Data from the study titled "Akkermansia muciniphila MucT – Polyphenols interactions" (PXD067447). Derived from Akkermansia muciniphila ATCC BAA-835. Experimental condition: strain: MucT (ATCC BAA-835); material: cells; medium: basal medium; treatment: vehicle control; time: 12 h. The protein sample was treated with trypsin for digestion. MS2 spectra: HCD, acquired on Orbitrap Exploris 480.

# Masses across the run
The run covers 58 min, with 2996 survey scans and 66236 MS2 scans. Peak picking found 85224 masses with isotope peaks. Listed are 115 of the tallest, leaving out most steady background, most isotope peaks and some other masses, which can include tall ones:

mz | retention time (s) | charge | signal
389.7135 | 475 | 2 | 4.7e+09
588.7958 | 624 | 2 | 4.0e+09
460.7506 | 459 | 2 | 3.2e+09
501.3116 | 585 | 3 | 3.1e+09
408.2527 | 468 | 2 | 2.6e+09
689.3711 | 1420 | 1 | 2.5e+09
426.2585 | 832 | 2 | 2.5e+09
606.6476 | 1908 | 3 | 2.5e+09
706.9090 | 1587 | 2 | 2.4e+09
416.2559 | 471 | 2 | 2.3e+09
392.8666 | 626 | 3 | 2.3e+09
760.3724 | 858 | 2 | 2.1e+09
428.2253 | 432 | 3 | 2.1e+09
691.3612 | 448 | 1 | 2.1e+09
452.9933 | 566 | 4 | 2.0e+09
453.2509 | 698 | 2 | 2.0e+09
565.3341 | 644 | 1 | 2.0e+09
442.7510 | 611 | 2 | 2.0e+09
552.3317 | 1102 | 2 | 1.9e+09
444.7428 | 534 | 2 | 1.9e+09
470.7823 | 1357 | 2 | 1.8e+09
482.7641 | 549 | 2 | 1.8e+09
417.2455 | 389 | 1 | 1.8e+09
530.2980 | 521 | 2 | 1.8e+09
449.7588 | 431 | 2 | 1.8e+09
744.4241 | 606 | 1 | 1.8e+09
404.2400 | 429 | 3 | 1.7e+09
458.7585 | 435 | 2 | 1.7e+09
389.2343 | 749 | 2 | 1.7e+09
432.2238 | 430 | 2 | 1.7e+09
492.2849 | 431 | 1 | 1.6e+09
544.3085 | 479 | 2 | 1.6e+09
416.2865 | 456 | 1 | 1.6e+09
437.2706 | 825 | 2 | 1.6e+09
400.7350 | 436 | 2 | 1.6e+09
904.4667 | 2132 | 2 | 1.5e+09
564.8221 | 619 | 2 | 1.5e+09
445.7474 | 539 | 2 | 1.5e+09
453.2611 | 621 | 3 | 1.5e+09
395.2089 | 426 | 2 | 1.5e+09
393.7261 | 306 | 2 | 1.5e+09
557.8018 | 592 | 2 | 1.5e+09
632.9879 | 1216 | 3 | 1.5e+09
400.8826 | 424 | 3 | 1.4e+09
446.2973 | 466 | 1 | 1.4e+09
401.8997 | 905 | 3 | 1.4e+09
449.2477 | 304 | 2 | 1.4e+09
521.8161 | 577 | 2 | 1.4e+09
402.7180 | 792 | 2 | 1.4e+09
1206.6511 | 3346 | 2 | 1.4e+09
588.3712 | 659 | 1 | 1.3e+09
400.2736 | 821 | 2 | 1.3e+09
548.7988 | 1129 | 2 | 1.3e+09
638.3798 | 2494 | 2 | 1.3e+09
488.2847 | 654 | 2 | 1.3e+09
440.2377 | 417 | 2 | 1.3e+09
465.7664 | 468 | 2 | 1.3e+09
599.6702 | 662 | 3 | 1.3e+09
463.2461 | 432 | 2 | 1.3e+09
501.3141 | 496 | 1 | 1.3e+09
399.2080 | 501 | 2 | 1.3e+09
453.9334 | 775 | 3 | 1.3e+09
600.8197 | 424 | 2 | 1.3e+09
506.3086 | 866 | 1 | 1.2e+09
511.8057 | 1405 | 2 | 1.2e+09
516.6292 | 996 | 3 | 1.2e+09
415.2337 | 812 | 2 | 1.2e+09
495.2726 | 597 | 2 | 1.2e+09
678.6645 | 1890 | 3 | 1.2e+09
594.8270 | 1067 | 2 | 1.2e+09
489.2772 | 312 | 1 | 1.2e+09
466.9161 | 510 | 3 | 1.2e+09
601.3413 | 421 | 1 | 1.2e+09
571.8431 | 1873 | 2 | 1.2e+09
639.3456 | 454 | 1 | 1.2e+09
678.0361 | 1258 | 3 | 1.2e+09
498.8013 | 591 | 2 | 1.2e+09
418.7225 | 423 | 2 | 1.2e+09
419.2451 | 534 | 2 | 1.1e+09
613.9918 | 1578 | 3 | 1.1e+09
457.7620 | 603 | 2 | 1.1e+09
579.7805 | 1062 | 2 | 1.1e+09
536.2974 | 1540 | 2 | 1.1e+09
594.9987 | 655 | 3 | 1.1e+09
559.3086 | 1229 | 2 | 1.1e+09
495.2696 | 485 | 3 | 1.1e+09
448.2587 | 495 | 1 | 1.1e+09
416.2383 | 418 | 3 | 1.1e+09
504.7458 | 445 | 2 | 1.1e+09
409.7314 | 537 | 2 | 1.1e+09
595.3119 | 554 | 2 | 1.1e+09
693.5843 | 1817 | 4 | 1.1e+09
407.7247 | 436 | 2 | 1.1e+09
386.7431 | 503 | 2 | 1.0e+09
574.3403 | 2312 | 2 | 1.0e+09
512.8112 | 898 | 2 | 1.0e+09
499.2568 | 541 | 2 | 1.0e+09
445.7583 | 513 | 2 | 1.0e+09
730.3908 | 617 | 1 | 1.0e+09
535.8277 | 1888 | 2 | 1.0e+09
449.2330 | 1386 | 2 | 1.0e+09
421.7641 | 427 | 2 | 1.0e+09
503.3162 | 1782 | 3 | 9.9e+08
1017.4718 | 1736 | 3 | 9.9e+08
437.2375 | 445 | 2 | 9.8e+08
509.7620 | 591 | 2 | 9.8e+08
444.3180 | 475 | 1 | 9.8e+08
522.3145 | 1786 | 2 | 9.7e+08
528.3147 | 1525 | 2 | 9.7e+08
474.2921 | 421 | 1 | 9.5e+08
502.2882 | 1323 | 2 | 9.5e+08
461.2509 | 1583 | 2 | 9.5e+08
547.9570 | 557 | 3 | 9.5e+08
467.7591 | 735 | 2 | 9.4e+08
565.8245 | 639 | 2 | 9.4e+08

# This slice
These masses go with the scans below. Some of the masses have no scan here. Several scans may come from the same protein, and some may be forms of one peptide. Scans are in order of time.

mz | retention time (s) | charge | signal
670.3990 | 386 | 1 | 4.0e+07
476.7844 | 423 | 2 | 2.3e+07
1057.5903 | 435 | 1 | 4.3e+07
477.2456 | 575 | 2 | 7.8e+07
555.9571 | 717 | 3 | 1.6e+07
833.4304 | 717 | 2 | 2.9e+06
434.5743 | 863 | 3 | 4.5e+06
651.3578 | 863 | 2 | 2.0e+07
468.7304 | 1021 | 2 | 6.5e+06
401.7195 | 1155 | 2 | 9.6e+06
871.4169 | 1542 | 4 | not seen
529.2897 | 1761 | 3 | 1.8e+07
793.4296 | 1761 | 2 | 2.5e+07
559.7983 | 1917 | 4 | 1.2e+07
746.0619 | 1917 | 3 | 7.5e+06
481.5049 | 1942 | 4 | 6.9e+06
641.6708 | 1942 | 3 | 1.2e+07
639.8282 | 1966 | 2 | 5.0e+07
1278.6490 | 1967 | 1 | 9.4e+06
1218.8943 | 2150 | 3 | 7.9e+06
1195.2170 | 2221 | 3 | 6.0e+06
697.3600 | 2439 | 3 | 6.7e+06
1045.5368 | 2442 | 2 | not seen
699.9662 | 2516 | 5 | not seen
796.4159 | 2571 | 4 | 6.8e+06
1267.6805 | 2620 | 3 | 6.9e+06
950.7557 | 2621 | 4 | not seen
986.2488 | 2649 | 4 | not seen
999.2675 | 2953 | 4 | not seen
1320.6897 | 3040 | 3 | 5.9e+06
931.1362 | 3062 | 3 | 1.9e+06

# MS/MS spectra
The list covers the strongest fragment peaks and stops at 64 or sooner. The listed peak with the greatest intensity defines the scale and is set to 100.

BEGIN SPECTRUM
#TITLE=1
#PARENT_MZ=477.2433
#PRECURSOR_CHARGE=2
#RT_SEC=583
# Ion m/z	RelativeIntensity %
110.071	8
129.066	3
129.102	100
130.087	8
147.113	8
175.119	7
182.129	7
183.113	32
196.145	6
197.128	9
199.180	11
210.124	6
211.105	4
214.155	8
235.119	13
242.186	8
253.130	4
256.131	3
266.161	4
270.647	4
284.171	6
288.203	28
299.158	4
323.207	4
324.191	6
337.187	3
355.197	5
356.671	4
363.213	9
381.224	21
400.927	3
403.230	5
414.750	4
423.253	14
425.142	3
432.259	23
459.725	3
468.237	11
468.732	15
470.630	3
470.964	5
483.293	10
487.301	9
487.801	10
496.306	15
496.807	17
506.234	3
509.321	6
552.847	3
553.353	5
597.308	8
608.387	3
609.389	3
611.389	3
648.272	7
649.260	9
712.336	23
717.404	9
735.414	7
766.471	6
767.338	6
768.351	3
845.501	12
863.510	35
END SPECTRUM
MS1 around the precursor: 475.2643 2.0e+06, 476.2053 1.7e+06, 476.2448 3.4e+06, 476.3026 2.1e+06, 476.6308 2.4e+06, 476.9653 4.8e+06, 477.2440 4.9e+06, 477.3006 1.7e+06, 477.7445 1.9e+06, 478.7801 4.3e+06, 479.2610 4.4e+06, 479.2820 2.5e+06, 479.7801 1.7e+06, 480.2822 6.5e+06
Interpretation: QIDGHDIR, 0.99
Protein: Transketolase (Amuc_0530, B2UNZ8)
Ion assignments: 110.071 imm. H | 175.119 y1 | 214.155 a2 | 270.647 y4 2+ | 288.203 y2 | 299.158 y5 2+ | 356.671 y6 2+ | 403.230 y3 | 425.142 int. DGHD | 468.237 precursor-H2O 2+ | 468.732 precursor-NH3 2+ | 597.308 y5 | 648.272 b6-H2O | 649.260 b6-NH3 | 712.336 y6

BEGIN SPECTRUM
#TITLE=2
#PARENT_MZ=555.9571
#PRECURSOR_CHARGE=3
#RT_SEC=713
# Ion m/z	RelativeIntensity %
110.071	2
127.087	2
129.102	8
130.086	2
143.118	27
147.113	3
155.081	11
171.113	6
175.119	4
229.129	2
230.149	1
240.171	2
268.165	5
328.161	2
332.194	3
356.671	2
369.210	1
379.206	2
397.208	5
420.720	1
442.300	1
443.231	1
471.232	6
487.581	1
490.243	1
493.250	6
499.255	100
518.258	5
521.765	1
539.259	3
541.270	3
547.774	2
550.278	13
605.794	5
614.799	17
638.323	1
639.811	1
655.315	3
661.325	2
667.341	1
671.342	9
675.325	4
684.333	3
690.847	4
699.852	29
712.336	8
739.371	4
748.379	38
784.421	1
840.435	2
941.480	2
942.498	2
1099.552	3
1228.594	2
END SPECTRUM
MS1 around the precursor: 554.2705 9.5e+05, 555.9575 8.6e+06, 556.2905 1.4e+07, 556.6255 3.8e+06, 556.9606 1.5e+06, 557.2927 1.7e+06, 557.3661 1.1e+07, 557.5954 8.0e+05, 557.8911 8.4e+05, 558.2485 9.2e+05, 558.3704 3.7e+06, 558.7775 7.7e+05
Interpretation: GIPGIEGTTKGHGEGGAK, 0.99
Protein: Transketolase (Amuc_0530, B2UNZ8)
Ion assignments: 110.071 imm. H | 127.087 int. PG-CO | 129.102 y1-H2O | 130.086 y1-NH3 | 143.118 a2 | 147.113 y1 | 155.081 int. PG | 171.113 b2 | 230.149 int. TK | 240.171 a3 | 268.165 b3 | 328.161 y7 2+ | 332.194 y4 | 356.671 y8 2+ | 397.208 int. PGIE | 420.720 y9 2+ | 499.255 y16 3+ | 518.258 y6 | 521.765 y11 2+ | 541.270 y12-H2O 2+ | 550.278 y12 2+ | 605.794 y13-H2O 2+ | 614.799 y13 2+ | 655.315 y7 | 671.342 y14 2+ | 690.847 y15-H2O 2+ | 699.852 y15 2+ | 712.336 y8 | 739.371 y16-H2O 2+ | 748.379 y16 2+ | 840.435 y9 | 941.480 y10 | 1099.552 y12 | 1228.594 y13

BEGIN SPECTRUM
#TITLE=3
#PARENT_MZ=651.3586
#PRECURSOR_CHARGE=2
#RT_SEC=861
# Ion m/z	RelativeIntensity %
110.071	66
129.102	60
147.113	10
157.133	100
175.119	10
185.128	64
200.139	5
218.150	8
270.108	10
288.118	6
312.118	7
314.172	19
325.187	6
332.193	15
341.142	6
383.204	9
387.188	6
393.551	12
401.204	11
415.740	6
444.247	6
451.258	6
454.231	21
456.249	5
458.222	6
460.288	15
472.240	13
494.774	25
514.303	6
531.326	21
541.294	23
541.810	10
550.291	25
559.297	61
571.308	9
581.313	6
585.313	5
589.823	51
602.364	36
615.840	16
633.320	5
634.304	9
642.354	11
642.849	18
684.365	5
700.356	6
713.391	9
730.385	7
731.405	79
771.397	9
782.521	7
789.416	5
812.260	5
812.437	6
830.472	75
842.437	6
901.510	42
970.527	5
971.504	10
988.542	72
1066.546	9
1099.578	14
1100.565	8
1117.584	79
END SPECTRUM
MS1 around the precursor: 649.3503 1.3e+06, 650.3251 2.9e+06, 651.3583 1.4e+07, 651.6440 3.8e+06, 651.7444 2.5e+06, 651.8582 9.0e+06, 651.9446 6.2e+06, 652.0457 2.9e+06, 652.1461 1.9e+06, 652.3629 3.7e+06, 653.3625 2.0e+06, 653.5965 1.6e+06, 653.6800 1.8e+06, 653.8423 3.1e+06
Interpretation: AIESAVEAAKNAK, 0.99
Protein: Transketolase (Amuc_0530, B2UNZ8)
Ion assignments: 129.102 y1-H2O | 147.113 y1 | 157.133 a2 | 185.128 b2 | 200.139 y2-H2O | 218.150 y2 | 270.108 int. ESA-H2O | 288.118 int. ESA | 314.172 b3 | 332.193 y3 | 387.188 int. ESAV | 401.204 b4 | 415.740 y8 2+ | 444.247 a5 | 451.258 y9 2+ | 454.231 b5-H2O | 460.288 y4 | 472.240 b5 | 494.774 y10 2+ | 514.303 y5-NH3 | 531.326 y5 | 550.291 y11-H2O 2+ | 559.297 y11 2+ | 571.308 b6 | 602.364 y6 | 615.840 y12 2+ | 642.354 precursor-H2O 2+ | 642.849 precursor-NH3 2+ | 700.356 b7 | 713.391 y7-H2O | 731.405 y7 | 830.472 y8 | 901.510 y9 | 970.527 b10 | 988.542 y10 | 1066.546 b11-H2O | 1099.578 y11-H2O | 1100.565 y11-NH3 | 1117.584 y11

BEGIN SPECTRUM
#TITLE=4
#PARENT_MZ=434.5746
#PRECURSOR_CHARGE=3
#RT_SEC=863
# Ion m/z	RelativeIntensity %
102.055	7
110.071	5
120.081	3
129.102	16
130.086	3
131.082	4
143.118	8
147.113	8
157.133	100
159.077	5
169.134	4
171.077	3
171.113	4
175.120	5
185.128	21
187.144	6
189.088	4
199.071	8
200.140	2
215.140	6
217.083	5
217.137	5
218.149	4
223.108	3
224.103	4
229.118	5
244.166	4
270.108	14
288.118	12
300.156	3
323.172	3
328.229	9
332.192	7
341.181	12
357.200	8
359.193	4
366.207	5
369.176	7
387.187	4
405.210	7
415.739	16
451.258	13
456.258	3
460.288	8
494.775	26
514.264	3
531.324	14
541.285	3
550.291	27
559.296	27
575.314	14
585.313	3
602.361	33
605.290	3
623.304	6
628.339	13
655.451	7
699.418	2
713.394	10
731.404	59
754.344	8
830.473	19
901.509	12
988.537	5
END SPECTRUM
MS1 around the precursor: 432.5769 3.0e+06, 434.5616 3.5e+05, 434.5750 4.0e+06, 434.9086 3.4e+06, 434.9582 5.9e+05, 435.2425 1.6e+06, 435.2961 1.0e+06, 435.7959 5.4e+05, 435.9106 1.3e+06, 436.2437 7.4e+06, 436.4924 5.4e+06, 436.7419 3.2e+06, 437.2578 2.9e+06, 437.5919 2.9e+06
The same neutral mass as scan 3, in a different charge state and at about the same time. Recurring here: that scan's y7, y8, y8 2+, y9, y9 2+, y10, y10 2+ and y11 2+.
Interpretation: AIESAVEAAKNAK, 0.99
Protein: Transketolase (Amuc_0530, B2UNZ8)
Ion assignments: 102.055 imm. E | 129.102 y1-H2O | 130.086 y1-NH3 | 131.082 int. SA-CO | 143.118 int. AV-CO | 147.113 y1 | 157.133 a2 | 159.077 int. SA | 171.113 int. AV | 185.128 b2 | 189.088 int. ES-CO | 199.071 int. ES-H2O | 200.140 y2-H2O | 217.083 int. ES | 218.149 y2 | 229.118 int. VE | 270.108 int. ESA-H2O | 288.118 int. ESA | 300.156 int. AVE | 332.192 y3 | 357.200 y7-H2O 2+ | 366.207 y7 2+ | 387.187 int. ESAV | 415.739 y8 2+ | 451.258 y9 2+ | 460.288 y4 | 494.775 y10 2+ | 531.324 y5 | 550.291 y11-H2O 2+ | 559.296 y11 2+ | 602.361 y6 | 713.394 y7-H2O | 731.404 y7 | 830.473 y8 | 901.509 y9 | 988.537 y10

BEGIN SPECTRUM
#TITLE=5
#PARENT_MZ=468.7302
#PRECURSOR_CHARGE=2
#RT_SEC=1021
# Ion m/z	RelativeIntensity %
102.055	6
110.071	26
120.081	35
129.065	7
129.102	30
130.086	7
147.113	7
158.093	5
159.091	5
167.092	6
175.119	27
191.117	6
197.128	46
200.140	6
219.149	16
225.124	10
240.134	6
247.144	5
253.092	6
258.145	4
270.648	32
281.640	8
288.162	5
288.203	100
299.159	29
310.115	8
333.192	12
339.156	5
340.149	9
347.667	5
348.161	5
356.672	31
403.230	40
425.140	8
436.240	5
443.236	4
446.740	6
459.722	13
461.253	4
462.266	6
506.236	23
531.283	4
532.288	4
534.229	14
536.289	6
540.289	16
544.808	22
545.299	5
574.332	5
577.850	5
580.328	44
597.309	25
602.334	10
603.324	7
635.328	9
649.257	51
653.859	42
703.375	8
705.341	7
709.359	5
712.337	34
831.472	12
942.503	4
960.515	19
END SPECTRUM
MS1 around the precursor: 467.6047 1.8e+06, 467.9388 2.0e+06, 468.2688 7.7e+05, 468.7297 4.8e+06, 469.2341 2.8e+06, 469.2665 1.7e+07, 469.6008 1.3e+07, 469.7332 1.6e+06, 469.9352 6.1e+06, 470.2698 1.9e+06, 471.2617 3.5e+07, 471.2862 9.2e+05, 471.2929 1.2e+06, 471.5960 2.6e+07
Relative to scan 1, this peptide measures about 17.03 Da lighter. The peaks in common include that scan's y1, y2, y3, y4 2+, y5, y5 2+, y6 and y6 2+.
Interpretation: (pyro)-QIDGHDIR, 0.99
Protein: Transketolase (Amuc_0530, B2UNZ8)
Ion assignments: 110.071 imm. H | 158.093 y1-NH3 | 175.119 y1 | 197.128 a2 | 225.124 b2 | 253.092 int. HD | 270.648 y4 2+ | 288.203 y2 | 299.159 y5 2+ | 310.115 int. DGH | 340.149 b3 | 347.667 y6-H2O 2+ | 348.161 y6-NH3 2+ | 356.672 y6 2+ | 403.230 y3 | 425.140 int. DGHD | 459.722 precursor-H2O 2+ | 506.236 a5 | 534.229 b5 | 540.289 y4 | 597.309 y5 | 649.257 b6 | 712.337 y6
Likely co-fragmented peptide: VFAKEKEIQWK, 3+, precursor 469.27. Ions: 147.113 y1 | 247.144 b2 | 333.192 y2 | 461.253 y3 | 574.332 y4 | 703.375 y5 | 831.472 y6 | 960.515 y7

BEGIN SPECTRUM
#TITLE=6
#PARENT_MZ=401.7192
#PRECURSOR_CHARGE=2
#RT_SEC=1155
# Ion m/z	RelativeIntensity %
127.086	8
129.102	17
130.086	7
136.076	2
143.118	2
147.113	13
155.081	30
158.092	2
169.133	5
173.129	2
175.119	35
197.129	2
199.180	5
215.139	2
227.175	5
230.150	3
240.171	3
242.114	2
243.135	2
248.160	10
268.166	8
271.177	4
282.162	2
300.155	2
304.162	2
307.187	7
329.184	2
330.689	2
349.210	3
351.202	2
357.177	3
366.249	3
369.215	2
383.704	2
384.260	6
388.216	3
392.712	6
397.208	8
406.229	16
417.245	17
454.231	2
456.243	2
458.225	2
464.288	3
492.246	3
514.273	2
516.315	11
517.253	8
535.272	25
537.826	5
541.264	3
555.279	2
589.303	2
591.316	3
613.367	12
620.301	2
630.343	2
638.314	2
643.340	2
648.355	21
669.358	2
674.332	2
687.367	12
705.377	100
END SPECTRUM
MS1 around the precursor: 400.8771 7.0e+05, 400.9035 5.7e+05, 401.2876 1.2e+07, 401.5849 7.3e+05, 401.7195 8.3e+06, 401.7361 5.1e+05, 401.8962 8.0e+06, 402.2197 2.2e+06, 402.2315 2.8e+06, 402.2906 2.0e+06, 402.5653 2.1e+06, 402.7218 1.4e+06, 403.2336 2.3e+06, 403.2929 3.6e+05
Interpretation: PGIEGTTK, 0.99
Protein: Transketolase (Amuc_0530, B2UNZ8)
Ion assignments: 127.086 a2 | 129.102 y1-H2O | 130.086 y1-NH3 | 147.113 y1 | 155.081 b2 | 215.139 int. IE-CO | 230.150 y2-H2O | 240.171 a3 | 243.135 int. IE | 248.160 y2 | 268.166 b3 | 300.155 int. GIE | 349.210 y3 | 357.177 int. GIEG | 369.215 a4 | 388.216 y4-H2O | 392.712 precursor-H2O 2+ | 397.208 b4 | 406.229 y4 | 454.231 b5 | 535.272 y5 | 555.279 b6 | 630.343 y6-H2O | 638.314 b7-H2O | 648.355 y6 | 687.367 y7-H2O | 705.377 y7

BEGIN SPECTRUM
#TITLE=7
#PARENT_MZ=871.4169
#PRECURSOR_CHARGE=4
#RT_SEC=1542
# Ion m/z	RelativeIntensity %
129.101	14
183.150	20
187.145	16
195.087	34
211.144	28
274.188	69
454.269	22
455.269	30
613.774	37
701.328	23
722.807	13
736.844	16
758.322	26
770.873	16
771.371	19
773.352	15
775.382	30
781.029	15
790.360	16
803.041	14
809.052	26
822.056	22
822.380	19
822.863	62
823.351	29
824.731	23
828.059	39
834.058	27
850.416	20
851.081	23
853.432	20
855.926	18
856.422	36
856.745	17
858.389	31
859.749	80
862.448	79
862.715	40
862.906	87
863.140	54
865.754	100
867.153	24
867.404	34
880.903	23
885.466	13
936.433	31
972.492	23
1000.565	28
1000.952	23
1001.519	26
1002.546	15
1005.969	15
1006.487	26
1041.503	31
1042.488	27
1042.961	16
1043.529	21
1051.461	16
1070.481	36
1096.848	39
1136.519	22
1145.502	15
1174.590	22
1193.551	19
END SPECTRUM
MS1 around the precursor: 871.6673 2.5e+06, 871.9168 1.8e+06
Interpretation: GHGEGGAKLQEEAHANWGIPAGERYYVSEDVR, 0.90
Protein: Transketolase (Amuc_0530, B2UNZ8)
Ion assignments: 195.087 b2 | 274.188 y2 | 701.328 b14 2+ | 736.844 b15 2+ | 770.873 y13 2+ | 771.371 y13 2+ isotope | 855.926 y15 2+ | 867.153 precursor-NH3 4+ | 867.404 y7 | 1005.969 y17 2+ | 1041.503 y18 2+ | 1070.481 b30 3+ | 1096.848 y30 3+ | 1193.551 b12

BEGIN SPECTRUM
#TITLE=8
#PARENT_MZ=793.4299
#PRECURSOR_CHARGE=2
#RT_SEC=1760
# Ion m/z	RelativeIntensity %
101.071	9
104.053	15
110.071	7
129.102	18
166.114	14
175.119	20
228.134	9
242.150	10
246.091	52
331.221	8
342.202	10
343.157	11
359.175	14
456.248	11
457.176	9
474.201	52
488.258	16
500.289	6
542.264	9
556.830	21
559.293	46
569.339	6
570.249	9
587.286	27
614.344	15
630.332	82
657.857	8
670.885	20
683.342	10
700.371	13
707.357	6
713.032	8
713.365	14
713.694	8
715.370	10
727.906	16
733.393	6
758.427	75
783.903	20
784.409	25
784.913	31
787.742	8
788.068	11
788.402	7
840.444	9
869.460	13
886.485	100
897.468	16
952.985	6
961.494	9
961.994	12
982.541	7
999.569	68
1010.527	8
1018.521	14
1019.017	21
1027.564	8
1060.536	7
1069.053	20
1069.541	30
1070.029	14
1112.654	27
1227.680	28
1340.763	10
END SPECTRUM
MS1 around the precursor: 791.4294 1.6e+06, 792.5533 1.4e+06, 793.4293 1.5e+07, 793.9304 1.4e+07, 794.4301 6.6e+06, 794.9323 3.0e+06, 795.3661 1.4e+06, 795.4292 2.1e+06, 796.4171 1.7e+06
Interpretation: MNLDLLQKAANQAR, 0.99
Protein: Transketolase (Amuc_0530, B2UNZ8)
Ion assignments: 101.071 imm. Q | 104.053 imm. M | 175.119 y1 | 228.134 int. NL | 242.150 int. LQ | 246.091 b2 | 342.202 int. LDL | 359.175 b3 | 456.248 int. NLDL | 457.176 b4-NH3 | 474.201 b4 | 488.258 y4 | 500.289 y9 2+ | 542.264 y5-NH3 | 556.830 y10 2+ | 559.293 y5 | 587.286 b5 | 614.344 y11 2+ | 630.332 y6 | 670.885 y12 2+ | 683.342 b6-NH3 | 700.371 b6 | 727.906 y13 2+ | 758.427 y7 | 784.913 precursor-NH3 2+ | 869.460 y8-NH3 | 886.485 y8 | 982.541 y9-NH3 | 999.569 y9 | 1010.527 b9-NH3 | 1027.564 b9 | 1112.654 y10 | 1227.680 y11 | 1340.763 y12

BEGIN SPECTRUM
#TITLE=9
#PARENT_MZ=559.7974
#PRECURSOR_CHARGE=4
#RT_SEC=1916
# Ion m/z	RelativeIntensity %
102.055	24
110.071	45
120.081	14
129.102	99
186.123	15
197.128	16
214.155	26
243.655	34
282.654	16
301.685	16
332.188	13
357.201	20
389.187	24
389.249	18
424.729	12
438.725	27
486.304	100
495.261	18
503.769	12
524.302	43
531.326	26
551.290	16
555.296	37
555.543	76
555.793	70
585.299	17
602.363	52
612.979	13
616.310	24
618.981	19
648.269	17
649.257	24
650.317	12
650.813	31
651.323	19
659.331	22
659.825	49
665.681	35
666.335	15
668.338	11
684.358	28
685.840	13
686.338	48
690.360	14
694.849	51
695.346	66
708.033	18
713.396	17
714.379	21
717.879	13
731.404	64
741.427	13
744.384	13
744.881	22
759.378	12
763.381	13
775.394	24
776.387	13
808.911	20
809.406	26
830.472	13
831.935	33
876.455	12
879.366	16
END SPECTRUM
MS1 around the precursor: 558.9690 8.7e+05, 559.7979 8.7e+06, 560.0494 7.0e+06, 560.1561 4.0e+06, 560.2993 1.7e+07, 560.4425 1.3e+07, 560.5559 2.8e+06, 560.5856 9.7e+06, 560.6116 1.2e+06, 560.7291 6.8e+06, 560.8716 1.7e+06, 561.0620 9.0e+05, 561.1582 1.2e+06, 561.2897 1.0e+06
Relative to scan 3, this peptide measures about 934.46 Da heavier. Recurring here: that scan's y5, y6, y7 and y8.
Interpretation: QIDGHDIRAIESAVEAAKNAK, 0.90
Protein: Transketolase (Amuc_0530, B2UNZ8)
Ion assignments: 102.055 imm. E | 110.071 imm. H | 129.102 y1-H2O | 214.155 a2 | 301.685 y6 2+ | 357.201 y7-H2O 2+ | 524.302 y15 3+ | 531.326 y5 | 551.290 b10-H2O 2+ | 555.296 precursor-H2O 4+ | 555.543 precursor-NH3 4+ | 555.793 precursor-NH3 4+ isotope | 602.363 y6 | 616.310 b11-NH3 2+ | 648.269 b6-H2O | 649.257 b6-NH3 | 659.331 b12-H2O 2+ | 659.825 b12-NH3 2+ | 665.681 y19 3+ | 668.338 b12 2+ | 694.849 b13-H2O 2+ | 695.346 b13-NH3 2+ | 713.396 y7-H2O | 714.379 y7-NH3 | 731.404 y7 | 744.384 b14-H2O 2+ | 744.881 b14-NH3 2+ | 808.911 b15-H2O 2+ | 809.406 b15-NH3 2+ | 830.472 y8

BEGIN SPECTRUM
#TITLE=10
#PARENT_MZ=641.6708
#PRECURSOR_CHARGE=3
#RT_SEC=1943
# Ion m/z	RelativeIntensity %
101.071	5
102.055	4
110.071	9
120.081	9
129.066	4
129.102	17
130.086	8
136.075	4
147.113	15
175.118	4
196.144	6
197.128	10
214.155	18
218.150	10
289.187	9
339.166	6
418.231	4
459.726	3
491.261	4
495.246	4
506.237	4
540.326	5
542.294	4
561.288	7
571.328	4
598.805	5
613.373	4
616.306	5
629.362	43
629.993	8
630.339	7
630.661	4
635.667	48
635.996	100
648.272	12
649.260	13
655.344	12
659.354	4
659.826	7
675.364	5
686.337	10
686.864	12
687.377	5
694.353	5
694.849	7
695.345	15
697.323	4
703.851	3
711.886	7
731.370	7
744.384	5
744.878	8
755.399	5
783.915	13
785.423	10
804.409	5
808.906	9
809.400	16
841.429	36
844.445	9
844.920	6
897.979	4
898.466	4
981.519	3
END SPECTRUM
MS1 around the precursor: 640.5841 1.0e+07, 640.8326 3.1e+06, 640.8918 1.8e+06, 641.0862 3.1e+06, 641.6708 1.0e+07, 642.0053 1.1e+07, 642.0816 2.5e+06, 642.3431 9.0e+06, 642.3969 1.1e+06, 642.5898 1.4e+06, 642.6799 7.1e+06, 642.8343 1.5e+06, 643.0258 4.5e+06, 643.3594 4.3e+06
Against scan 9, the neutral mass is about 313.17 Da lighter. Shifted by that mass, divided by the ion's charge: that scan's y5 to 218.150 (y2 here), y6 to 289.187 (y3 here), y7 to 418.231 (y4 here), y19 3+ to 561.288 (y16 3+ here).
Interpretation: QIDGHDIRAIESAVEAAK, 0.99
Protein: Transketolase (Amuc_0530, B2UNZ8)
Ion assignments: 101.071 a1 | 102.055 imm. E | 110.071 imm. H | 129.102 y1-H2O | 130.086 y1-NH3 | 147.113 y1 | 214.155 a2 | 218.150 y2 | 289.187 y3 | 339.166 b3-H2O | 418.231 y4 | 459.726 b8-NH3 2+ | 495.246 b9-NH3 2+ | 561.288 y16 3+ | 616.306 b11-NH3 2+ | 629.362 y12 2+ | 635.667 precursor-H2O 3+ | 635.996 precursor-NH3 3+ | 648.272 b6-H2O | 649.260 b6-NH3 | 659.826 b12-NH3 2+ | 675.364 y7 | 694.849 b13-H2O 2+ | 695.345 b13-NH3 2+ | 703.851 b13 2+ | 744.384 b14-H2O 2+ | 744.878 b14-NH3 2+ | 755.399 y14 2+ | 783.915 y15 2+ | 804.409 y8 | 808.906 b15-H2O 2+ | 809.400 b15-NH3 2+ | 841.429 y16 2+ | 844.920 b16-NH3 2+ | 897.979 y17 2+

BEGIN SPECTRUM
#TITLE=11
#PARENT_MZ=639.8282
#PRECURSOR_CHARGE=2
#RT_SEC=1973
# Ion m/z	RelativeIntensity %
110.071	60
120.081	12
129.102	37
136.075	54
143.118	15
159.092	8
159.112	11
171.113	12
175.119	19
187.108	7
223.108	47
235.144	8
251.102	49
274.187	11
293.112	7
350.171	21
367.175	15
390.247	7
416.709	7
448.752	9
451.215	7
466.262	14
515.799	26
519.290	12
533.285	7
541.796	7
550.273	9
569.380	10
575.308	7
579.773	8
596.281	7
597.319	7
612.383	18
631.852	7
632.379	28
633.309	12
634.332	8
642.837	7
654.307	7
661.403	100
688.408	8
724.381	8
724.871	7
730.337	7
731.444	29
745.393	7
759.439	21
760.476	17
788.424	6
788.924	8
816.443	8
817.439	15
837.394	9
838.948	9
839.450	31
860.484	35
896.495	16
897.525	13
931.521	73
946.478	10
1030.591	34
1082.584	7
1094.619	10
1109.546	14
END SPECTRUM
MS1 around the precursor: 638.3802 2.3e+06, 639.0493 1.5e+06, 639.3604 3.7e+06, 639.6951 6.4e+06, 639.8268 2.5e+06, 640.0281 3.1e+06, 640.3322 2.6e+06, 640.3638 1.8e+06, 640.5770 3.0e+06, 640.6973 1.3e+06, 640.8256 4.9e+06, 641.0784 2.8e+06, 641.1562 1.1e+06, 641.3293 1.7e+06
Interpretation: AVYEALGWDVR, 0.90
Protein: Transketolase (Amuc_0530, B2UNZ8)
Ion assignments: 136.075 imm. Y | 143.118 a2 | 159.092 imm. W | 171.113 b2 | 175.119 y1 | 274.187 y2 | 745.393 y6 | 816.443 y7

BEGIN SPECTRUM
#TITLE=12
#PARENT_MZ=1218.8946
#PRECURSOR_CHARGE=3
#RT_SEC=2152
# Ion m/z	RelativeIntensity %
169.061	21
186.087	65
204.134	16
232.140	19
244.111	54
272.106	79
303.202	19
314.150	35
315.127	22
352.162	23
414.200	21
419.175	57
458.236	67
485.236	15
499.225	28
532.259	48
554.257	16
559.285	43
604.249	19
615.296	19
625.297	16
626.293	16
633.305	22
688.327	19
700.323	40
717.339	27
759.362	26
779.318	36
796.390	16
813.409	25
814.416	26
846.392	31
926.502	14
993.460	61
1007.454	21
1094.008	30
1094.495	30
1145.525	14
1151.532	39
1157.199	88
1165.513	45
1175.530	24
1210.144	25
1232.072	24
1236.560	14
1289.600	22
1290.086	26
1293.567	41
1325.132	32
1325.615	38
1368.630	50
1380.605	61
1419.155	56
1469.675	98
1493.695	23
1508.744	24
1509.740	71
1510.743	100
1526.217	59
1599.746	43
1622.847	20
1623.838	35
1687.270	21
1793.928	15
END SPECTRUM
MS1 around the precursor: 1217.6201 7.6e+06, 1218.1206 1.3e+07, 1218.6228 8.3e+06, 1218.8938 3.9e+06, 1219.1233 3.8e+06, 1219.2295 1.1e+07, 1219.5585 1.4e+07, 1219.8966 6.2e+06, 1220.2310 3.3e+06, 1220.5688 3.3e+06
Interpretation: ANPC(pam)FLTTSADLYSSNKNYLSGAGDFSAETPEGR, 0.70
Protein: Transketolase (Amuc_0530, B2UNZ8), if the peptide is right
Ion assignments: 169.061 b2-NH3 | 186.087 b2 | 232.140 y2 | 244.111 int. PC(pam)-CO | 272.106 int. PC(pam) | 419.175 int. PC(pam)F | 458.236 y4 | 532.259 int. PC(pam)FL | 559.285 y5 | 604.249 b5 | 633.305 int. PC(pam)FLT | 688.327 y6 | 700.323 b6-NH3 | 717.339 b6 | 759.362 y7 | 846.392 y8 | 993.460 y9 | 1094.008 y21 2+ | 1157.199 y32 3+ | 1165.513 y11 | 1175.530 y22 2+ | 1232.072 y23 2+ | 1236.560 y12 | 1289.600 y24 2+ | 1293.567 y13 | 1325.132 y25 2+ | 1368.630 y26 2+ | 1380.605 y14 | 1419.155 y27 2+ | 1469.675 y28 2+ | 1493.695 y15 | 1526.217 y29 2+ | 1599.746 y30 2+

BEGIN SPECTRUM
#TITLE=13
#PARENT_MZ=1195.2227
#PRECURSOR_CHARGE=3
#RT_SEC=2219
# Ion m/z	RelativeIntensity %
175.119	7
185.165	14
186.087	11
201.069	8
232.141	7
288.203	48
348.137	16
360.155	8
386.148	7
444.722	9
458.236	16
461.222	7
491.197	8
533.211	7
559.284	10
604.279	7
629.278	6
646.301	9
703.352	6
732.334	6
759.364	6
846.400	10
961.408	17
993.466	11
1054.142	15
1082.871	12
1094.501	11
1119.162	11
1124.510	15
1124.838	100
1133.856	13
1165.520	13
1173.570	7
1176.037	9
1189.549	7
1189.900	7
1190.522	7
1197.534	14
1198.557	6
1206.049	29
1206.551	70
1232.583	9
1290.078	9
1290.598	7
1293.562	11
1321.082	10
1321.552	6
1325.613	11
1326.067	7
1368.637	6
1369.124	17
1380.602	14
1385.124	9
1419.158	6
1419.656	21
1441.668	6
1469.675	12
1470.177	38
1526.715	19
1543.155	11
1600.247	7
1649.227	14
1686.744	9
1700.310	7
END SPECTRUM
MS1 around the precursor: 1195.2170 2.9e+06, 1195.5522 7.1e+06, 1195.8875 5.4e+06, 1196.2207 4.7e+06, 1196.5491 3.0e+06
Interpretation: ANPCFLTTSADLYSSNKNYLSGAGDFSAETPEGR, 0.90
Protein: Transketolase (Amuc_0530, B2UNZ8)
Ion assignments: 175.119 y1 | 186.087 b2 | 232.141 y2 | 348.137 int. PCF | 386.148 b4 | 458.236 y4 | 461.222 int. PCFL | 533.211 b5 | 559.284 y5 | 629.278 b6-NH3 | 646.301 b6 | 759.364 y7 | 846.400 y8 | 993.466 y9 | 1165.520 y11 | 1189.549 precursor-NH3 3+ | 1293.562 y13 | 1368.637 y26 2+ | 1380.602 y14 | 1419.158 y27 2+ | 1469.675 y28 2+ | 1470.177 y28 2+ isotope

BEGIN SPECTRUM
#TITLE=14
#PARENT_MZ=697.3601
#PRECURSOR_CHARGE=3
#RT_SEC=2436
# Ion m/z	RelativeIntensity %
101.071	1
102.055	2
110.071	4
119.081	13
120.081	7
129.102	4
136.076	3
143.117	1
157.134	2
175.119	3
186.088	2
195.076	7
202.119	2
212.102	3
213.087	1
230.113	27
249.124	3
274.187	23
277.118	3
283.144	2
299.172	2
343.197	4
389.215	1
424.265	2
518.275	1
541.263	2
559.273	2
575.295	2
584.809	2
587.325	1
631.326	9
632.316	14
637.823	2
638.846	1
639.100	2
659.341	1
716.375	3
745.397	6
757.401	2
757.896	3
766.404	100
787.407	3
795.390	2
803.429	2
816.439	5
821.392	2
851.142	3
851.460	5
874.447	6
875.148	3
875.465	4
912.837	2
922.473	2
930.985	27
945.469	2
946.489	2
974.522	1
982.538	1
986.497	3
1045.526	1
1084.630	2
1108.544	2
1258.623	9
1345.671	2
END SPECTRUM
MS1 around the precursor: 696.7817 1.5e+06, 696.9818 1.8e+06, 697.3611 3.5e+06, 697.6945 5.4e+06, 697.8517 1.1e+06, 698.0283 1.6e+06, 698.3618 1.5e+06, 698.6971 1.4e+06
Relative to scan 11, the neutral mass is about 811.42 Da heavier. Shared peaks include that scan's y1, y2, y6 and y7. Shifted by that mass: scan 11's b2 to 982.538 (b9 here).
Interpretation: TQLTDPRAVYEALGWDVR, 0.99
Protein: Transketolase (Amuc_0530, B2UNZ8)
Ion assignments: 101.071 imm. Q | 102.055 imm. E | 136.076 imm. Y | 175.119 y1 | 202.119 a2 | 212.102 b2-H2O | 213.087 b2-NH3 | 230.113 b2 | 274.187 y2 | 343.197 b3 | 389.215 y3 | 424.265 int. PRAV | 541.263 b5-H2O | 559.273 b5 | 575.295 y4 | 632.316 y5 | 637.823 b11 2+ | 716.375 int. PRAVYE | 745.397 y6 | 757.401 y13-H2O 2+ | 757.896 y13-NH3 2+ | 766.404 y13 2+ | 816.439 y7 | 874.447 y15 2+ | 922.473 y16-NH3 2+ | 930.985 y16 2+ | 945.469 y8 | 982.538 b9 | 986.497 y17-NH3 2+ | 1108.544 y9 | 1345.671 b12

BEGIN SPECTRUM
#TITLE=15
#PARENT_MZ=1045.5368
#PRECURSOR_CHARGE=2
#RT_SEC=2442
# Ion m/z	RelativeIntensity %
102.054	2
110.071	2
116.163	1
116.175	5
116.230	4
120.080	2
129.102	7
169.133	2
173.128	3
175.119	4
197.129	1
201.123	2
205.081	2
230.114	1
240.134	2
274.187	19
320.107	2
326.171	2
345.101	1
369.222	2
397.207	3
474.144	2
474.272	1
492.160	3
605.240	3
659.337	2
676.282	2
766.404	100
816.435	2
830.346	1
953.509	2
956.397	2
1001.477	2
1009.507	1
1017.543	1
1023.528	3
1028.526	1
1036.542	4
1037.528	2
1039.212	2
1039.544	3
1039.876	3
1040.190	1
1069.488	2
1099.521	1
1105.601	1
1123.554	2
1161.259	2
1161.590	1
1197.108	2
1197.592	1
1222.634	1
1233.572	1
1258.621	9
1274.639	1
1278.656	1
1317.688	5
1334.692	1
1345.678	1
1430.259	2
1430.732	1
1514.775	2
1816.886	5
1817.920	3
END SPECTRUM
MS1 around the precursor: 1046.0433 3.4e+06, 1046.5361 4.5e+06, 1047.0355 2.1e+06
Same neutral mass as scan 14, in a different charge state and at about the same time. The peaks in common include that scan's b2, b12, y1, y2, y7 and y13 2+.
Interpretation: TQLTDPRAVYEALGWDVR, 0.90
Protein: Transketolase (Amuc_0530, B2UNZ8)
Ion assignments: 102.054 imm. E | 175.119 y1 | 230.114 b2 | 274.187 y2 | 326.171 b3-NH3 | 766.404 y13 2+ | 816.435 y7 | 1274.639 b11 | 1278.656 y11 | 1317.688 a12 | 1345.678 b12 | 1514.775 y13-NH3 | 1816.886 b16

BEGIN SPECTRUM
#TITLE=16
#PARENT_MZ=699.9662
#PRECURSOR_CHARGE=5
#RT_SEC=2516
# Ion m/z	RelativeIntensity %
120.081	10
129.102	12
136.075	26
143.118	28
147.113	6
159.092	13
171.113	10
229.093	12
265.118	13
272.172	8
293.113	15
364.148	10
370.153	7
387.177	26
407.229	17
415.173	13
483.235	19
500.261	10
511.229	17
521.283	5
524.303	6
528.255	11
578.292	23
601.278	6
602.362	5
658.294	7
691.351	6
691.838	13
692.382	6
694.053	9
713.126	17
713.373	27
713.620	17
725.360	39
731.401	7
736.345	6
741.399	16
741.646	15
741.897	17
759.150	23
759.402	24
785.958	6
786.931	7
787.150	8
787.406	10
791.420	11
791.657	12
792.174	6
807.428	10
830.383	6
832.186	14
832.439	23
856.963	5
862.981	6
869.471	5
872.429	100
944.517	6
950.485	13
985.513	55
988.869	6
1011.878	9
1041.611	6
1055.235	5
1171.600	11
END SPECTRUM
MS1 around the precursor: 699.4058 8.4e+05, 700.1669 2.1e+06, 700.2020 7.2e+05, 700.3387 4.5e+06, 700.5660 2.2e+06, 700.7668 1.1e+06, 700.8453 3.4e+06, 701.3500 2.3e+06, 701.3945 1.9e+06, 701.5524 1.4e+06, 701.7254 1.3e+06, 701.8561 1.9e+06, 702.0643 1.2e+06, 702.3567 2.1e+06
Compared with scan 9, this peptide measures about 1259.63 Da heavier. The peaks in common include that scan's y6, y7 and y15 3+.
Interpretation: AVYEALGWDVRQIDGHDIRAIESAVEAAKNAK, 0.90
Protein: Transketolase (Amuc_0530, B2UNZ8)
Ion assignments: 129.102 y1-H2O | 136.075 imm. Y | 143.118 a2 | 147.113 y1 | 159.092 imm. W | 171.113 b2 | 364.148 int. YEA | 407.229 y8-NH3 2+ | 524.303 y15 3+ | 602.362 y6 | 731.401 y7 | 785.958 y15 2+ | 869.471 y24 3+ | 872.429 b8-H2O | 950.485 y26 3+ | 1011.878 y28 3+
Likely co-fragmented peptide: GGNWLFFGNPYK, 2+, precursor 700.34. Ions: 229.093 b3 | 415.173 b4 | 528.255 b5 | 578.292 y5 | 725.360 y6 | 985.513 y8 | 1171.600 y9

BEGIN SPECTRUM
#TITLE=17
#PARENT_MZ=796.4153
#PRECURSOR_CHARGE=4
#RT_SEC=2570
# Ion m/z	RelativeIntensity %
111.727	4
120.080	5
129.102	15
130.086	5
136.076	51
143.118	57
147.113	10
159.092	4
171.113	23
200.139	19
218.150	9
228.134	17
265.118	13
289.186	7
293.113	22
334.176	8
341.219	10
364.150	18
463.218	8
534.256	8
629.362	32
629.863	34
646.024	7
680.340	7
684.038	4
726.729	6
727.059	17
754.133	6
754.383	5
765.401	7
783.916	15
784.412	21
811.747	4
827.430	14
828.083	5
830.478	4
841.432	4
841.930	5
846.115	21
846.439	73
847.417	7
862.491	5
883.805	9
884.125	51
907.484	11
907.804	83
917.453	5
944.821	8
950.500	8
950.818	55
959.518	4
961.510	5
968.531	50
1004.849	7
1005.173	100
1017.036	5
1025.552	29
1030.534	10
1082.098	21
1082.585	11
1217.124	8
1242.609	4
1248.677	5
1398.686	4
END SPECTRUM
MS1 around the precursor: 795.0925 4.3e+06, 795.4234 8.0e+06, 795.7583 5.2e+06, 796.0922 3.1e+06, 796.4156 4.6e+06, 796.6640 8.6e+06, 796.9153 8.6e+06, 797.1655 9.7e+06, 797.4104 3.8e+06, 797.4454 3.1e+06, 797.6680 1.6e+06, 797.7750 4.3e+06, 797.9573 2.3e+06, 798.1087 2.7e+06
Compared with scan 16, the neutral mass is about 313.16 Da lighter. The peaks in common include scan 16's b2 and y1. Shifted by that mass, divided by the ion's charge: scan 16's y15 2+ to 629.362 (y12 2+ here), y26 3+ to 846.115 (y23 3+ here), y28 3+ to 907.484 (y25 3+ here).
Interpretation: AVYEALGWDVRQIDGHDIRAIESAVEAAK, 0.90
Protein: Transketolase (Amuc_0530, B2UNZ8)
Ion assignments: 129.102 y1-H2O | 130.086 y1-NH3 | 136.076 imm. Y | 143.118 a2 | 147.113 y1 | 159.092 imm. W | 171.113 b2 | 200.139 y2-H2O | 218.150 y2 | 289.186 y3 | 334.176 b3 | 364.150 int. YEA | 463.218 b4 | 534.256 b5 | 629.362 y12 2+ | 629.863 y12 2+ isotope | 680.340 b18 3+ | 726.729 y20 3+ | 783.916 y15 2+ | 784.412 y15 2+ isotope | 841.432 y16 2+ | 841.930 y16 2+ isotope | 846.115 y23 3+ | 883.805 y24 3+ | 907.484 y25 3+ | 950.500 y26 3+ | 1004.849 y27 3+ | 1242.609 b11-H2O

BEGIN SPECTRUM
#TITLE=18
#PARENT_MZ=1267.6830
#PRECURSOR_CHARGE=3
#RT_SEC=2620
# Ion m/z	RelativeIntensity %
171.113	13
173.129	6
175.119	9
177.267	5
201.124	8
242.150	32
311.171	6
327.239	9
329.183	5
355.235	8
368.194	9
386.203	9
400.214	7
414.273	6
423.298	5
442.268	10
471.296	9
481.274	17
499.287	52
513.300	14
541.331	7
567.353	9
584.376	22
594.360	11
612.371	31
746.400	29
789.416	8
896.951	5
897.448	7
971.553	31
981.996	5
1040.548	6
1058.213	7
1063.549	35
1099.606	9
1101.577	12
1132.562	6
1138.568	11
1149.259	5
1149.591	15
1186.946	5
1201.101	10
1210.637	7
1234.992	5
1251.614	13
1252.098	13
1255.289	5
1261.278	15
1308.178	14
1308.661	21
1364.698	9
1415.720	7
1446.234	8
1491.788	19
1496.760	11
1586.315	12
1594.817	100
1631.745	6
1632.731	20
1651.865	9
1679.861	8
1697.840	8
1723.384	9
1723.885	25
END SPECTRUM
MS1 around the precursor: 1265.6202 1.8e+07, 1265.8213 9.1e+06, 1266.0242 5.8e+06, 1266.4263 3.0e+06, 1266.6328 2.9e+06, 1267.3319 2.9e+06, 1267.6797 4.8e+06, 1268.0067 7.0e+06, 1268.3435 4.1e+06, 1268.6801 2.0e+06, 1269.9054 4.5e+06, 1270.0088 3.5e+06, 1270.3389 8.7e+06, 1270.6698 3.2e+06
Interpretation: VAALSGLPVTYILTHDSVAVGEDGPTHQPVETISGLR isolated at M+1, 0.90
Protein: Transketolase (Amuc_0530, B2UNZ8)
Ion assignments: 171.113 b2 | 173.129 int. LS-CO | 175.119 y1 | 201.124 int. LS | 242.150 b3 | 327.239 a4 | 329.183 int. ALSG | 355.235 b4 | 414.273 a5 | 442.268 b5 | 471.296 a6 | 481.274 b6-H2O | 499.287 b6 | 584.376 a7 | 594.360 b7-H2O | 612.371 b7 | 746.400 y14 2+ | 896.951 y17 2+ | 897.448 y17 2+ isotope | 971.553 y9 | 981.996 y19 2+ | 1099.606 y10 | 1132.562 y22 2+ | 1186.946 y34 3+ | 1201.101 y23 2+ | 1210.637 y35 3+ | 1251.614 y24 2+ | 1364.698 y26 2+ | 1446.234 y27 2+ | 1491.788 y14 | 1496.760 y28 2+ | 1586.315 y30-NH3 2+ | 1594.817 y30 2+ | 1679.861 y32 2+ | 1723.384 y33 2+ | 1723.885 y33 2+ isotope

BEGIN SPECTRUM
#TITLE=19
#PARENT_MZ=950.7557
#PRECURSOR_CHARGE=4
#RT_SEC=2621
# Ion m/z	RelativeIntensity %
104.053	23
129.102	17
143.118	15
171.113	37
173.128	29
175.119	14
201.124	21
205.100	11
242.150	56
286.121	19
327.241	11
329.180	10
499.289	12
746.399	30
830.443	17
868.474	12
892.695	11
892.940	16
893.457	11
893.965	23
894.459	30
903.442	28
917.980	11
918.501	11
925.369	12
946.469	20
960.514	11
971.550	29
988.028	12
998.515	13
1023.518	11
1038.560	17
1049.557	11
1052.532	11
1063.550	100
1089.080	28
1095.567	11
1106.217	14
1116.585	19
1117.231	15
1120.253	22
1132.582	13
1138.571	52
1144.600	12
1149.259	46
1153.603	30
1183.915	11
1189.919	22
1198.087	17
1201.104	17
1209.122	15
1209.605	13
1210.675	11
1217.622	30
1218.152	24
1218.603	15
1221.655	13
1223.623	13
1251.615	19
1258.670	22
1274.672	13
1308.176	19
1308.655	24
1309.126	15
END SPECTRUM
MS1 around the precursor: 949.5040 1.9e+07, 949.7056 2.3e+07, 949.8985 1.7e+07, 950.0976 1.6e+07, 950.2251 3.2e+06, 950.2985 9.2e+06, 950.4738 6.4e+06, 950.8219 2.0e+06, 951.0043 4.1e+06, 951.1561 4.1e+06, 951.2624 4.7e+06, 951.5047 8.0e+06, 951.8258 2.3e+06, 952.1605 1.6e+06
Interpretation: VAALSGLPVTYILTHDSVAVGEDGPTHQPVETISGLR, 0.90
Protein: Transketolase (Amuc_0530, B2UNZ8)
Ion assignments: 143.118 a2 | 171.113 b2 | 175.119 y1 | 242.150 b3 | 329.180 int. ALSG | 499.289 b6 | 746.399 y14 2+ | 946.469 y18 2+ | 971.550 y9 | 1063.550 y30 3+ | 1120.253 y32 3+ | 1149.259 y33 3+ | 1201.104 y23 2+ | 1251.615 y24 2+ | 1308.176 y25 2+

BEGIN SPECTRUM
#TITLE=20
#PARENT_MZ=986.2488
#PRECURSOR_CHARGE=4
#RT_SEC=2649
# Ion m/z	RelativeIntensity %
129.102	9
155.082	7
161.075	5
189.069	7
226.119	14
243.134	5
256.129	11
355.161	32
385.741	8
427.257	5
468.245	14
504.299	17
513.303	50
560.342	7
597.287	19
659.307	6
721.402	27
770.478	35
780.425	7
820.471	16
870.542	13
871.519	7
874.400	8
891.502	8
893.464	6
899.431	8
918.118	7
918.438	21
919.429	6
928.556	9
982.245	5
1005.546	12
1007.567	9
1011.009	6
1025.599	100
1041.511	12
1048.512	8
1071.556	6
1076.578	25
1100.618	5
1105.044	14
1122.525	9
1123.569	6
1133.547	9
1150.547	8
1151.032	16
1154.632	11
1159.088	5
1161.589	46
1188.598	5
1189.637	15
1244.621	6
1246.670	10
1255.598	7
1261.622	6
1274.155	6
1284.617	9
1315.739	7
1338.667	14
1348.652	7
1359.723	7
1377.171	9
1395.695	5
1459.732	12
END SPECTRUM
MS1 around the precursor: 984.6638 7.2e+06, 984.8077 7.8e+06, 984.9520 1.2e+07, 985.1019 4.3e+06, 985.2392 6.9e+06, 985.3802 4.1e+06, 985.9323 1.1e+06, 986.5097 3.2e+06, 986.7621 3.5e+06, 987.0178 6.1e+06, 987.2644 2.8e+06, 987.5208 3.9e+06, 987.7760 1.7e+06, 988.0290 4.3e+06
Interpretation: KGSITPGHPEFRDTEGVECTTGPLGQGIANAVGFALSAR isolated at M+1, 0.30
Protein: Transketolase (Amuc_0530, B2UNZ8), if the peptide is right
Ion assignments: 256.129 b3-NH3 | 721.402 y7 | 820.471 y8 | 891.502 y9 | 918.118 b27 3+ | 1005.546 y10 | 1076.578 y11 | 1150.547 b22 2+ | 1246.670 y13 | 1255.598 b24 2+ | 1395.695 y28 2+ | 1459.732 b29-H2O 2+

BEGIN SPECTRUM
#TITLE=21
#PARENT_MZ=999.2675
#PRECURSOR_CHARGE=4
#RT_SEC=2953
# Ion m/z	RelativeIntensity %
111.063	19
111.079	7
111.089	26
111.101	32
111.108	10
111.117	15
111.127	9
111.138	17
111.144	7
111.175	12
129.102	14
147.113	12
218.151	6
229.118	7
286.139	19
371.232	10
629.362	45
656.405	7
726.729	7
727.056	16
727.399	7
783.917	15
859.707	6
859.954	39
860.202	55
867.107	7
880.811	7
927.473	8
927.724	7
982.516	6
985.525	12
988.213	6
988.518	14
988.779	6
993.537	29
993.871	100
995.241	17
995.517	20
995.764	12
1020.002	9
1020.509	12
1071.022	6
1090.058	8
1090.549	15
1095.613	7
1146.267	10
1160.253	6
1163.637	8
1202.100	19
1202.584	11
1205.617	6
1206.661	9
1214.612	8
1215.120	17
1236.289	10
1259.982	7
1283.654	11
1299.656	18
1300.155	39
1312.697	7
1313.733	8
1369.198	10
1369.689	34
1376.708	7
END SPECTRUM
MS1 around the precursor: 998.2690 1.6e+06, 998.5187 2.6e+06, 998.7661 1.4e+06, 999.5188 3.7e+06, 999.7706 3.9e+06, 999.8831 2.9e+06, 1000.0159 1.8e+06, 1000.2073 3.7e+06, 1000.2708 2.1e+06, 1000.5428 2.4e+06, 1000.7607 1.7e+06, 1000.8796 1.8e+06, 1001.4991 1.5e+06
Compared with scan 17, this peptide measures about 811.41 Da heavier. The peaks in common include scan 17's y1, y2, y12 2+, y15 2+ and y20 3+. Shifted by that mass: that scan's b2 to 982.516 (b9 here).
Interpretation: TQLTDPRAVYEALGWDVRQIDGHDIRAIESAVEAAK, 0.60
Protein: Transketolase (Amuc_0530, B2UNZ8), if the peptide is right
Ion assignments: 129.102 y1-H2O | 147.113 y1 | 218.151 y2 | 629.362 y12 2+ | 726.729 y20 3+ | 783.917 y15 2+ | 982.516 b9 | 988.518 y10 | 1205.617 b21-H2O 2+ | 1214.612 b21 2+ | 1215.120 b21 2+ isotope

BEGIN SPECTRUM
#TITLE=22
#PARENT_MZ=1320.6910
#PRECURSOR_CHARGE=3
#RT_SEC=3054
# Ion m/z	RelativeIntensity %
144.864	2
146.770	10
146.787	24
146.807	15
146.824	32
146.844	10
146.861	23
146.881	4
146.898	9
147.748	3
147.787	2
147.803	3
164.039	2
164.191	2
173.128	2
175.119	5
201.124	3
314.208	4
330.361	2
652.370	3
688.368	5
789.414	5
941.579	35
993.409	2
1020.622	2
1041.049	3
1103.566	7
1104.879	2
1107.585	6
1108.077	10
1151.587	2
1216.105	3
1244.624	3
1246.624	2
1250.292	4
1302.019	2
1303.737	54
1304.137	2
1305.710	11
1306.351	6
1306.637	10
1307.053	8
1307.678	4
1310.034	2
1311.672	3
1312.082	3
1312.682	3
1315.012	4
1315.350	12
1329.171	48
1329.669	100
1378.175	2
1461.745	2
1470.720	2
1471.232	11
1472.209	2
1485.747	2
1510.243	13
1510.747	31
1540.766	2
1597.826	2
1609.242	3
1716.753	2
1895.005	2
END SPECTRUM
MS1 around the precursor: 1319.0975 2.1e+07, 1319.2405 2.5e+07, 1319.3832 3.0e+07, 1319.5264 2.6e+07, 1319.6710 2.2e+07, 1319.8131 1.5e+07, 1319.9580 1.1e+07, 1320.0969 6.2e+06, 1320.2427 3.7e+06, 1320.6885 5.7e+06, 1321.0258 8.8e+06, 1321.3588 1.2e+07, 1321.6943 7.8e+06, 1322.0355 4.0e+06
Interpretation: VIPNLDVIRPADPEETAGAWMAAMQRADGPTALILTR, 0.60
Protein: Transketolase (Amuc_0530, B2UNZ8), if the peptide is right
Ion assignments: 175.119 y1 | 652.370 b6 | 941.579 y9 | 1020.622 b9 | 1151.587 y22 2+ | 1216.105 y23 2+ | 1303.737 b12 | 1315.012 precursor-NH3 3+ | 1315.350 precursor-NH3 3+ isotope | 1329.171 y25 2+ | 1329.669 y25 2+ isotope | 1378.175 y26-NH3 2+ | 1470.720 y28 2+ | 1510.243 b28 2+ | 1510.747 b28 2+ isotope

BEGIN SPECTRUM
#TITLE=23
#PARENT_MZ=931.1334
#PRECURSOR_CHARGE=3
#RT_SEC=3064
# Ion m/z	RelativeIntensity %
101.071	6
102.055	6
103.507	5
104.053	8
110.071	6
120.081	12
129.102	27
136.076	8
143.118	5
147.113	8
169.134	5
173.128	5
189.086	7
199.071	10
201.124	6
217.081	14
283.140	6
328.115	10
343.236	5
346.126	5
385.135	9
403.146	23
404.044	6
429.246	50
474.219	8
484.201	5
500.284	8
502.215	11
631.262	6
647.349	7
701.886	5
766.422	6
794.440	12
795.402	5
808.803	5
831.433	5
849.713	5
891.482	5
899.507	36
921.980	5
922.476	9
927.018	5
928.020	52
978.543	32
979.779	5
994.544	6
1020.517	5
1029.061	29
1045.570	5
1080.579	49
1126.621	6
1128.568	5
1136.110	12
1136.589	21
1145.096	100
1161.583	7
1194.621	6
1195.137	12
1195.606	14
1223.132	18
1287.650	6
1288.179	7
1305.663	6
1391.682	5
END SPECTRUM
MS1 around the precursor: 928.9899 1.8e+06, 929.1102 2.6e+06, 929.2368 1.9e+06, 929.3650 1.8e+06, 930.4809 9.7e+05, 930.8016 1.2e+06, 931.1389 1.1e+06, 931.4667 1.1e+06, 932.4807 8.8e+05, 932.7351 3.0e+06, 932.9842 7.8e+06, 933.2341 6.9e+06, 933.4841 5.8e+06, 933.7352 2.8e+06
Interpretation: DTEGVECTTGPLGQGIANAVGFALSARR isolated at M+1, 0.90
Protein: Transketolase (Amuc_0530, B2UNZ8)
Ion assignments: 101.071 imm. Q | 102.055 imm. E | 120.081 imm. F | 173.128 int. LS-CO | 189.086 a2 | 199.071 b2-H2O | 201.124 int. LS | 217.081 b2 | 328.115 b3-H2O | 346.126 b3 | 385.135 b4-H2O | 403.146 b4 | 474.219 a5 | 484.201 b5-H2O | 502.215 b5 | 631.262 b6 | 701.886 y14 2+ | 794.440 y16 2+ | 899.507 y18 2+ | 928.020 y19 2+ | 978.543 y20 2+ | 1029.061 y21 2+ | 1080.579 y22 2+ | 1136.589 y23-NH3 2+ | 1145.096 y23 2+ | 1194.621 y24 2+ | 1223.132 y25 2+ | 1287.650 y26 2+

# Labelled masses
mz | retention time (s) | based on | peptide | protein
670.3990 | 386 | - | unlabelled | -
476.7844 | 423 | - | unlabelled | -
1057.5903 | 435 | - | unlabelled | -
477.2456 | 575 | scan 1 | QIDGHDIR | Transketolase (B2UNZ8)
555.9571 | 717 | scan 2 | GIPGIEGTTKGHGEGGAK | Transketolase (B2UNZ8)
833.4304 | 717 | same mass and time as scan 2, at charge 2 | GIPGIEGTTKGHGEGGAK | Transketolase (B2UNZ8)
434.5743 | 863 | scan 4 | AIESAVEAAKNAK | Transketolase (B2UNZ8)
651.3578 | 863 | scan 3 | AIESAVEAAKNAK | Transketolase (B2UNZ8)
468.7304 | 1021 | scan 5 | (pyro)-QIDGHDIR | Transketolase (B2UNZ8)
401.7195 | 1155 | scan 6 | PGIEGTTK | Transketolase (B2UNZ8)
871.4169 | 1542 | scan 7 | GHGEGGAKLQEEAHANWGIPAGERYYVSEDVR | Transketolase (B2UNZ8)
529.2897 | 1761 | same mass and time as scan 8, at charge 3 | MNLDLLQKAANQAR | Transketolase (B2UNZ8)
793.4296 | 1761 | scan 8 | MNLDLLQKAANQAR | Transketolase (B2UNZ8)
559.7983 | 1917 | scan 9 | QIDGHDIRAIESAVEAAKNAK | Transketolase (B2UNZ8)
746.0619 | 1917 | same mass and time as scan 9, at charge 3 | QIDGHDIRAIESAVEAAKNAK | Transketolase (B2UNZ8)
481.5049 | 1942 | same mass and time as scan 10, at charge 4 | QIDGHDIRAIESAVEAAK | Transketolase (B2UNZ8)
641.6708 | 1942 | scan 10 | QIDGHDIRAIESAVEAAK | Transketolase (B2UNZ8)
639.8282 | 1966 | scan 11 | AVYEALGWDVR | Transketolase (B2UNZ8)
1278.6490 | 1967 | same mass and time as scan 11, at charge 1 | AVYEALGWDVR | Transketolase (B2UNZ8)
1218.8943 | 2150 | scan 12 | ANPC(pam)FLTTSADLYSSNKNYLSGAGDFSAETPEGR (uncertain) | Transketolase (B2UNZ8), if the peptide is right
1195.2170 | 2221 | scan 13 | ANPCFLTTSADLYSSNKNYLSGAGDFSAETPEGR | Transketolase (B2UNZ8)
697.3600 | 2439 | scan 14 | TQLTDPRAVYEALGWDVR | Transketolase (B2UNZ8)
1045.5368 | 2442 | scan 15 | TQLTDPRAVYEALGWDVR | Transketolase (B2UNZ8)
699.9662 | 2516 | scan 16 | AVYEALGWDVRQIDGHDIRAIESAVEAAKNAK | Transketolase (B2UNZ8)
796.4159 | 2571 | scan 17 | AVYEALGWDVRQIDGHDIRAIESAVEAAK | Transketolase (B2UNZ8)
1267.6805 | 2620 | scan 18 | VAALSGLPVTYILTHDSVAVGEDGPTHQPVETISGLR isolated at M+1 | Transketolase (B2UNZ8)
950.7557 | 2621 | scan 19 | VAALSGLPVTYILTHDSVAVGEDGPTHQPVETISGLR | Transketolase (B2UNZ8)
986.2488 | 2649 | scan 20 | KGSITPGHPEFRDTEGVECTTGPLGQGIANAVGFALSAR isolated at M+1 (only a guess) | Transketolase (B2UNZ8), if the peptide is right
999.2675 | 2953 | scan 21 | TQLTDPRAVYEALGWDVRQIDGHDIRAIESAVEAAK (uncertain) | Transketolase (B2UNZ8), if the peptide is right
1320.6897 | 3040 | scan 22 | VIPNLDVIRPADPEETAGAWMAAMQRADGPTALILTR (uncertain) | Transketolase (B2UNZ8), if the peptide is right
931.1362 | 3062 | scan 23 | DTEGVECTTGPLGQGIANAVGFALSARR isolated at M+1 | Transketolase (B2UNZ8)

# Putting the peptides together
- Scans 1, 2, 3, 4, 5, 6, 7, 8, 9, 10, 11, 13, 14, 15, 16, 17, 18, 19 and 23: 15 peptides of Transketolase (Amuc_0530, B2UNZ8). These scans cover residues 11-24, 117-144, 208-246, 262-303, 383-416 and 460-496 of its 677 residues. Scans 12, 20, 21 and 22 may belong here too.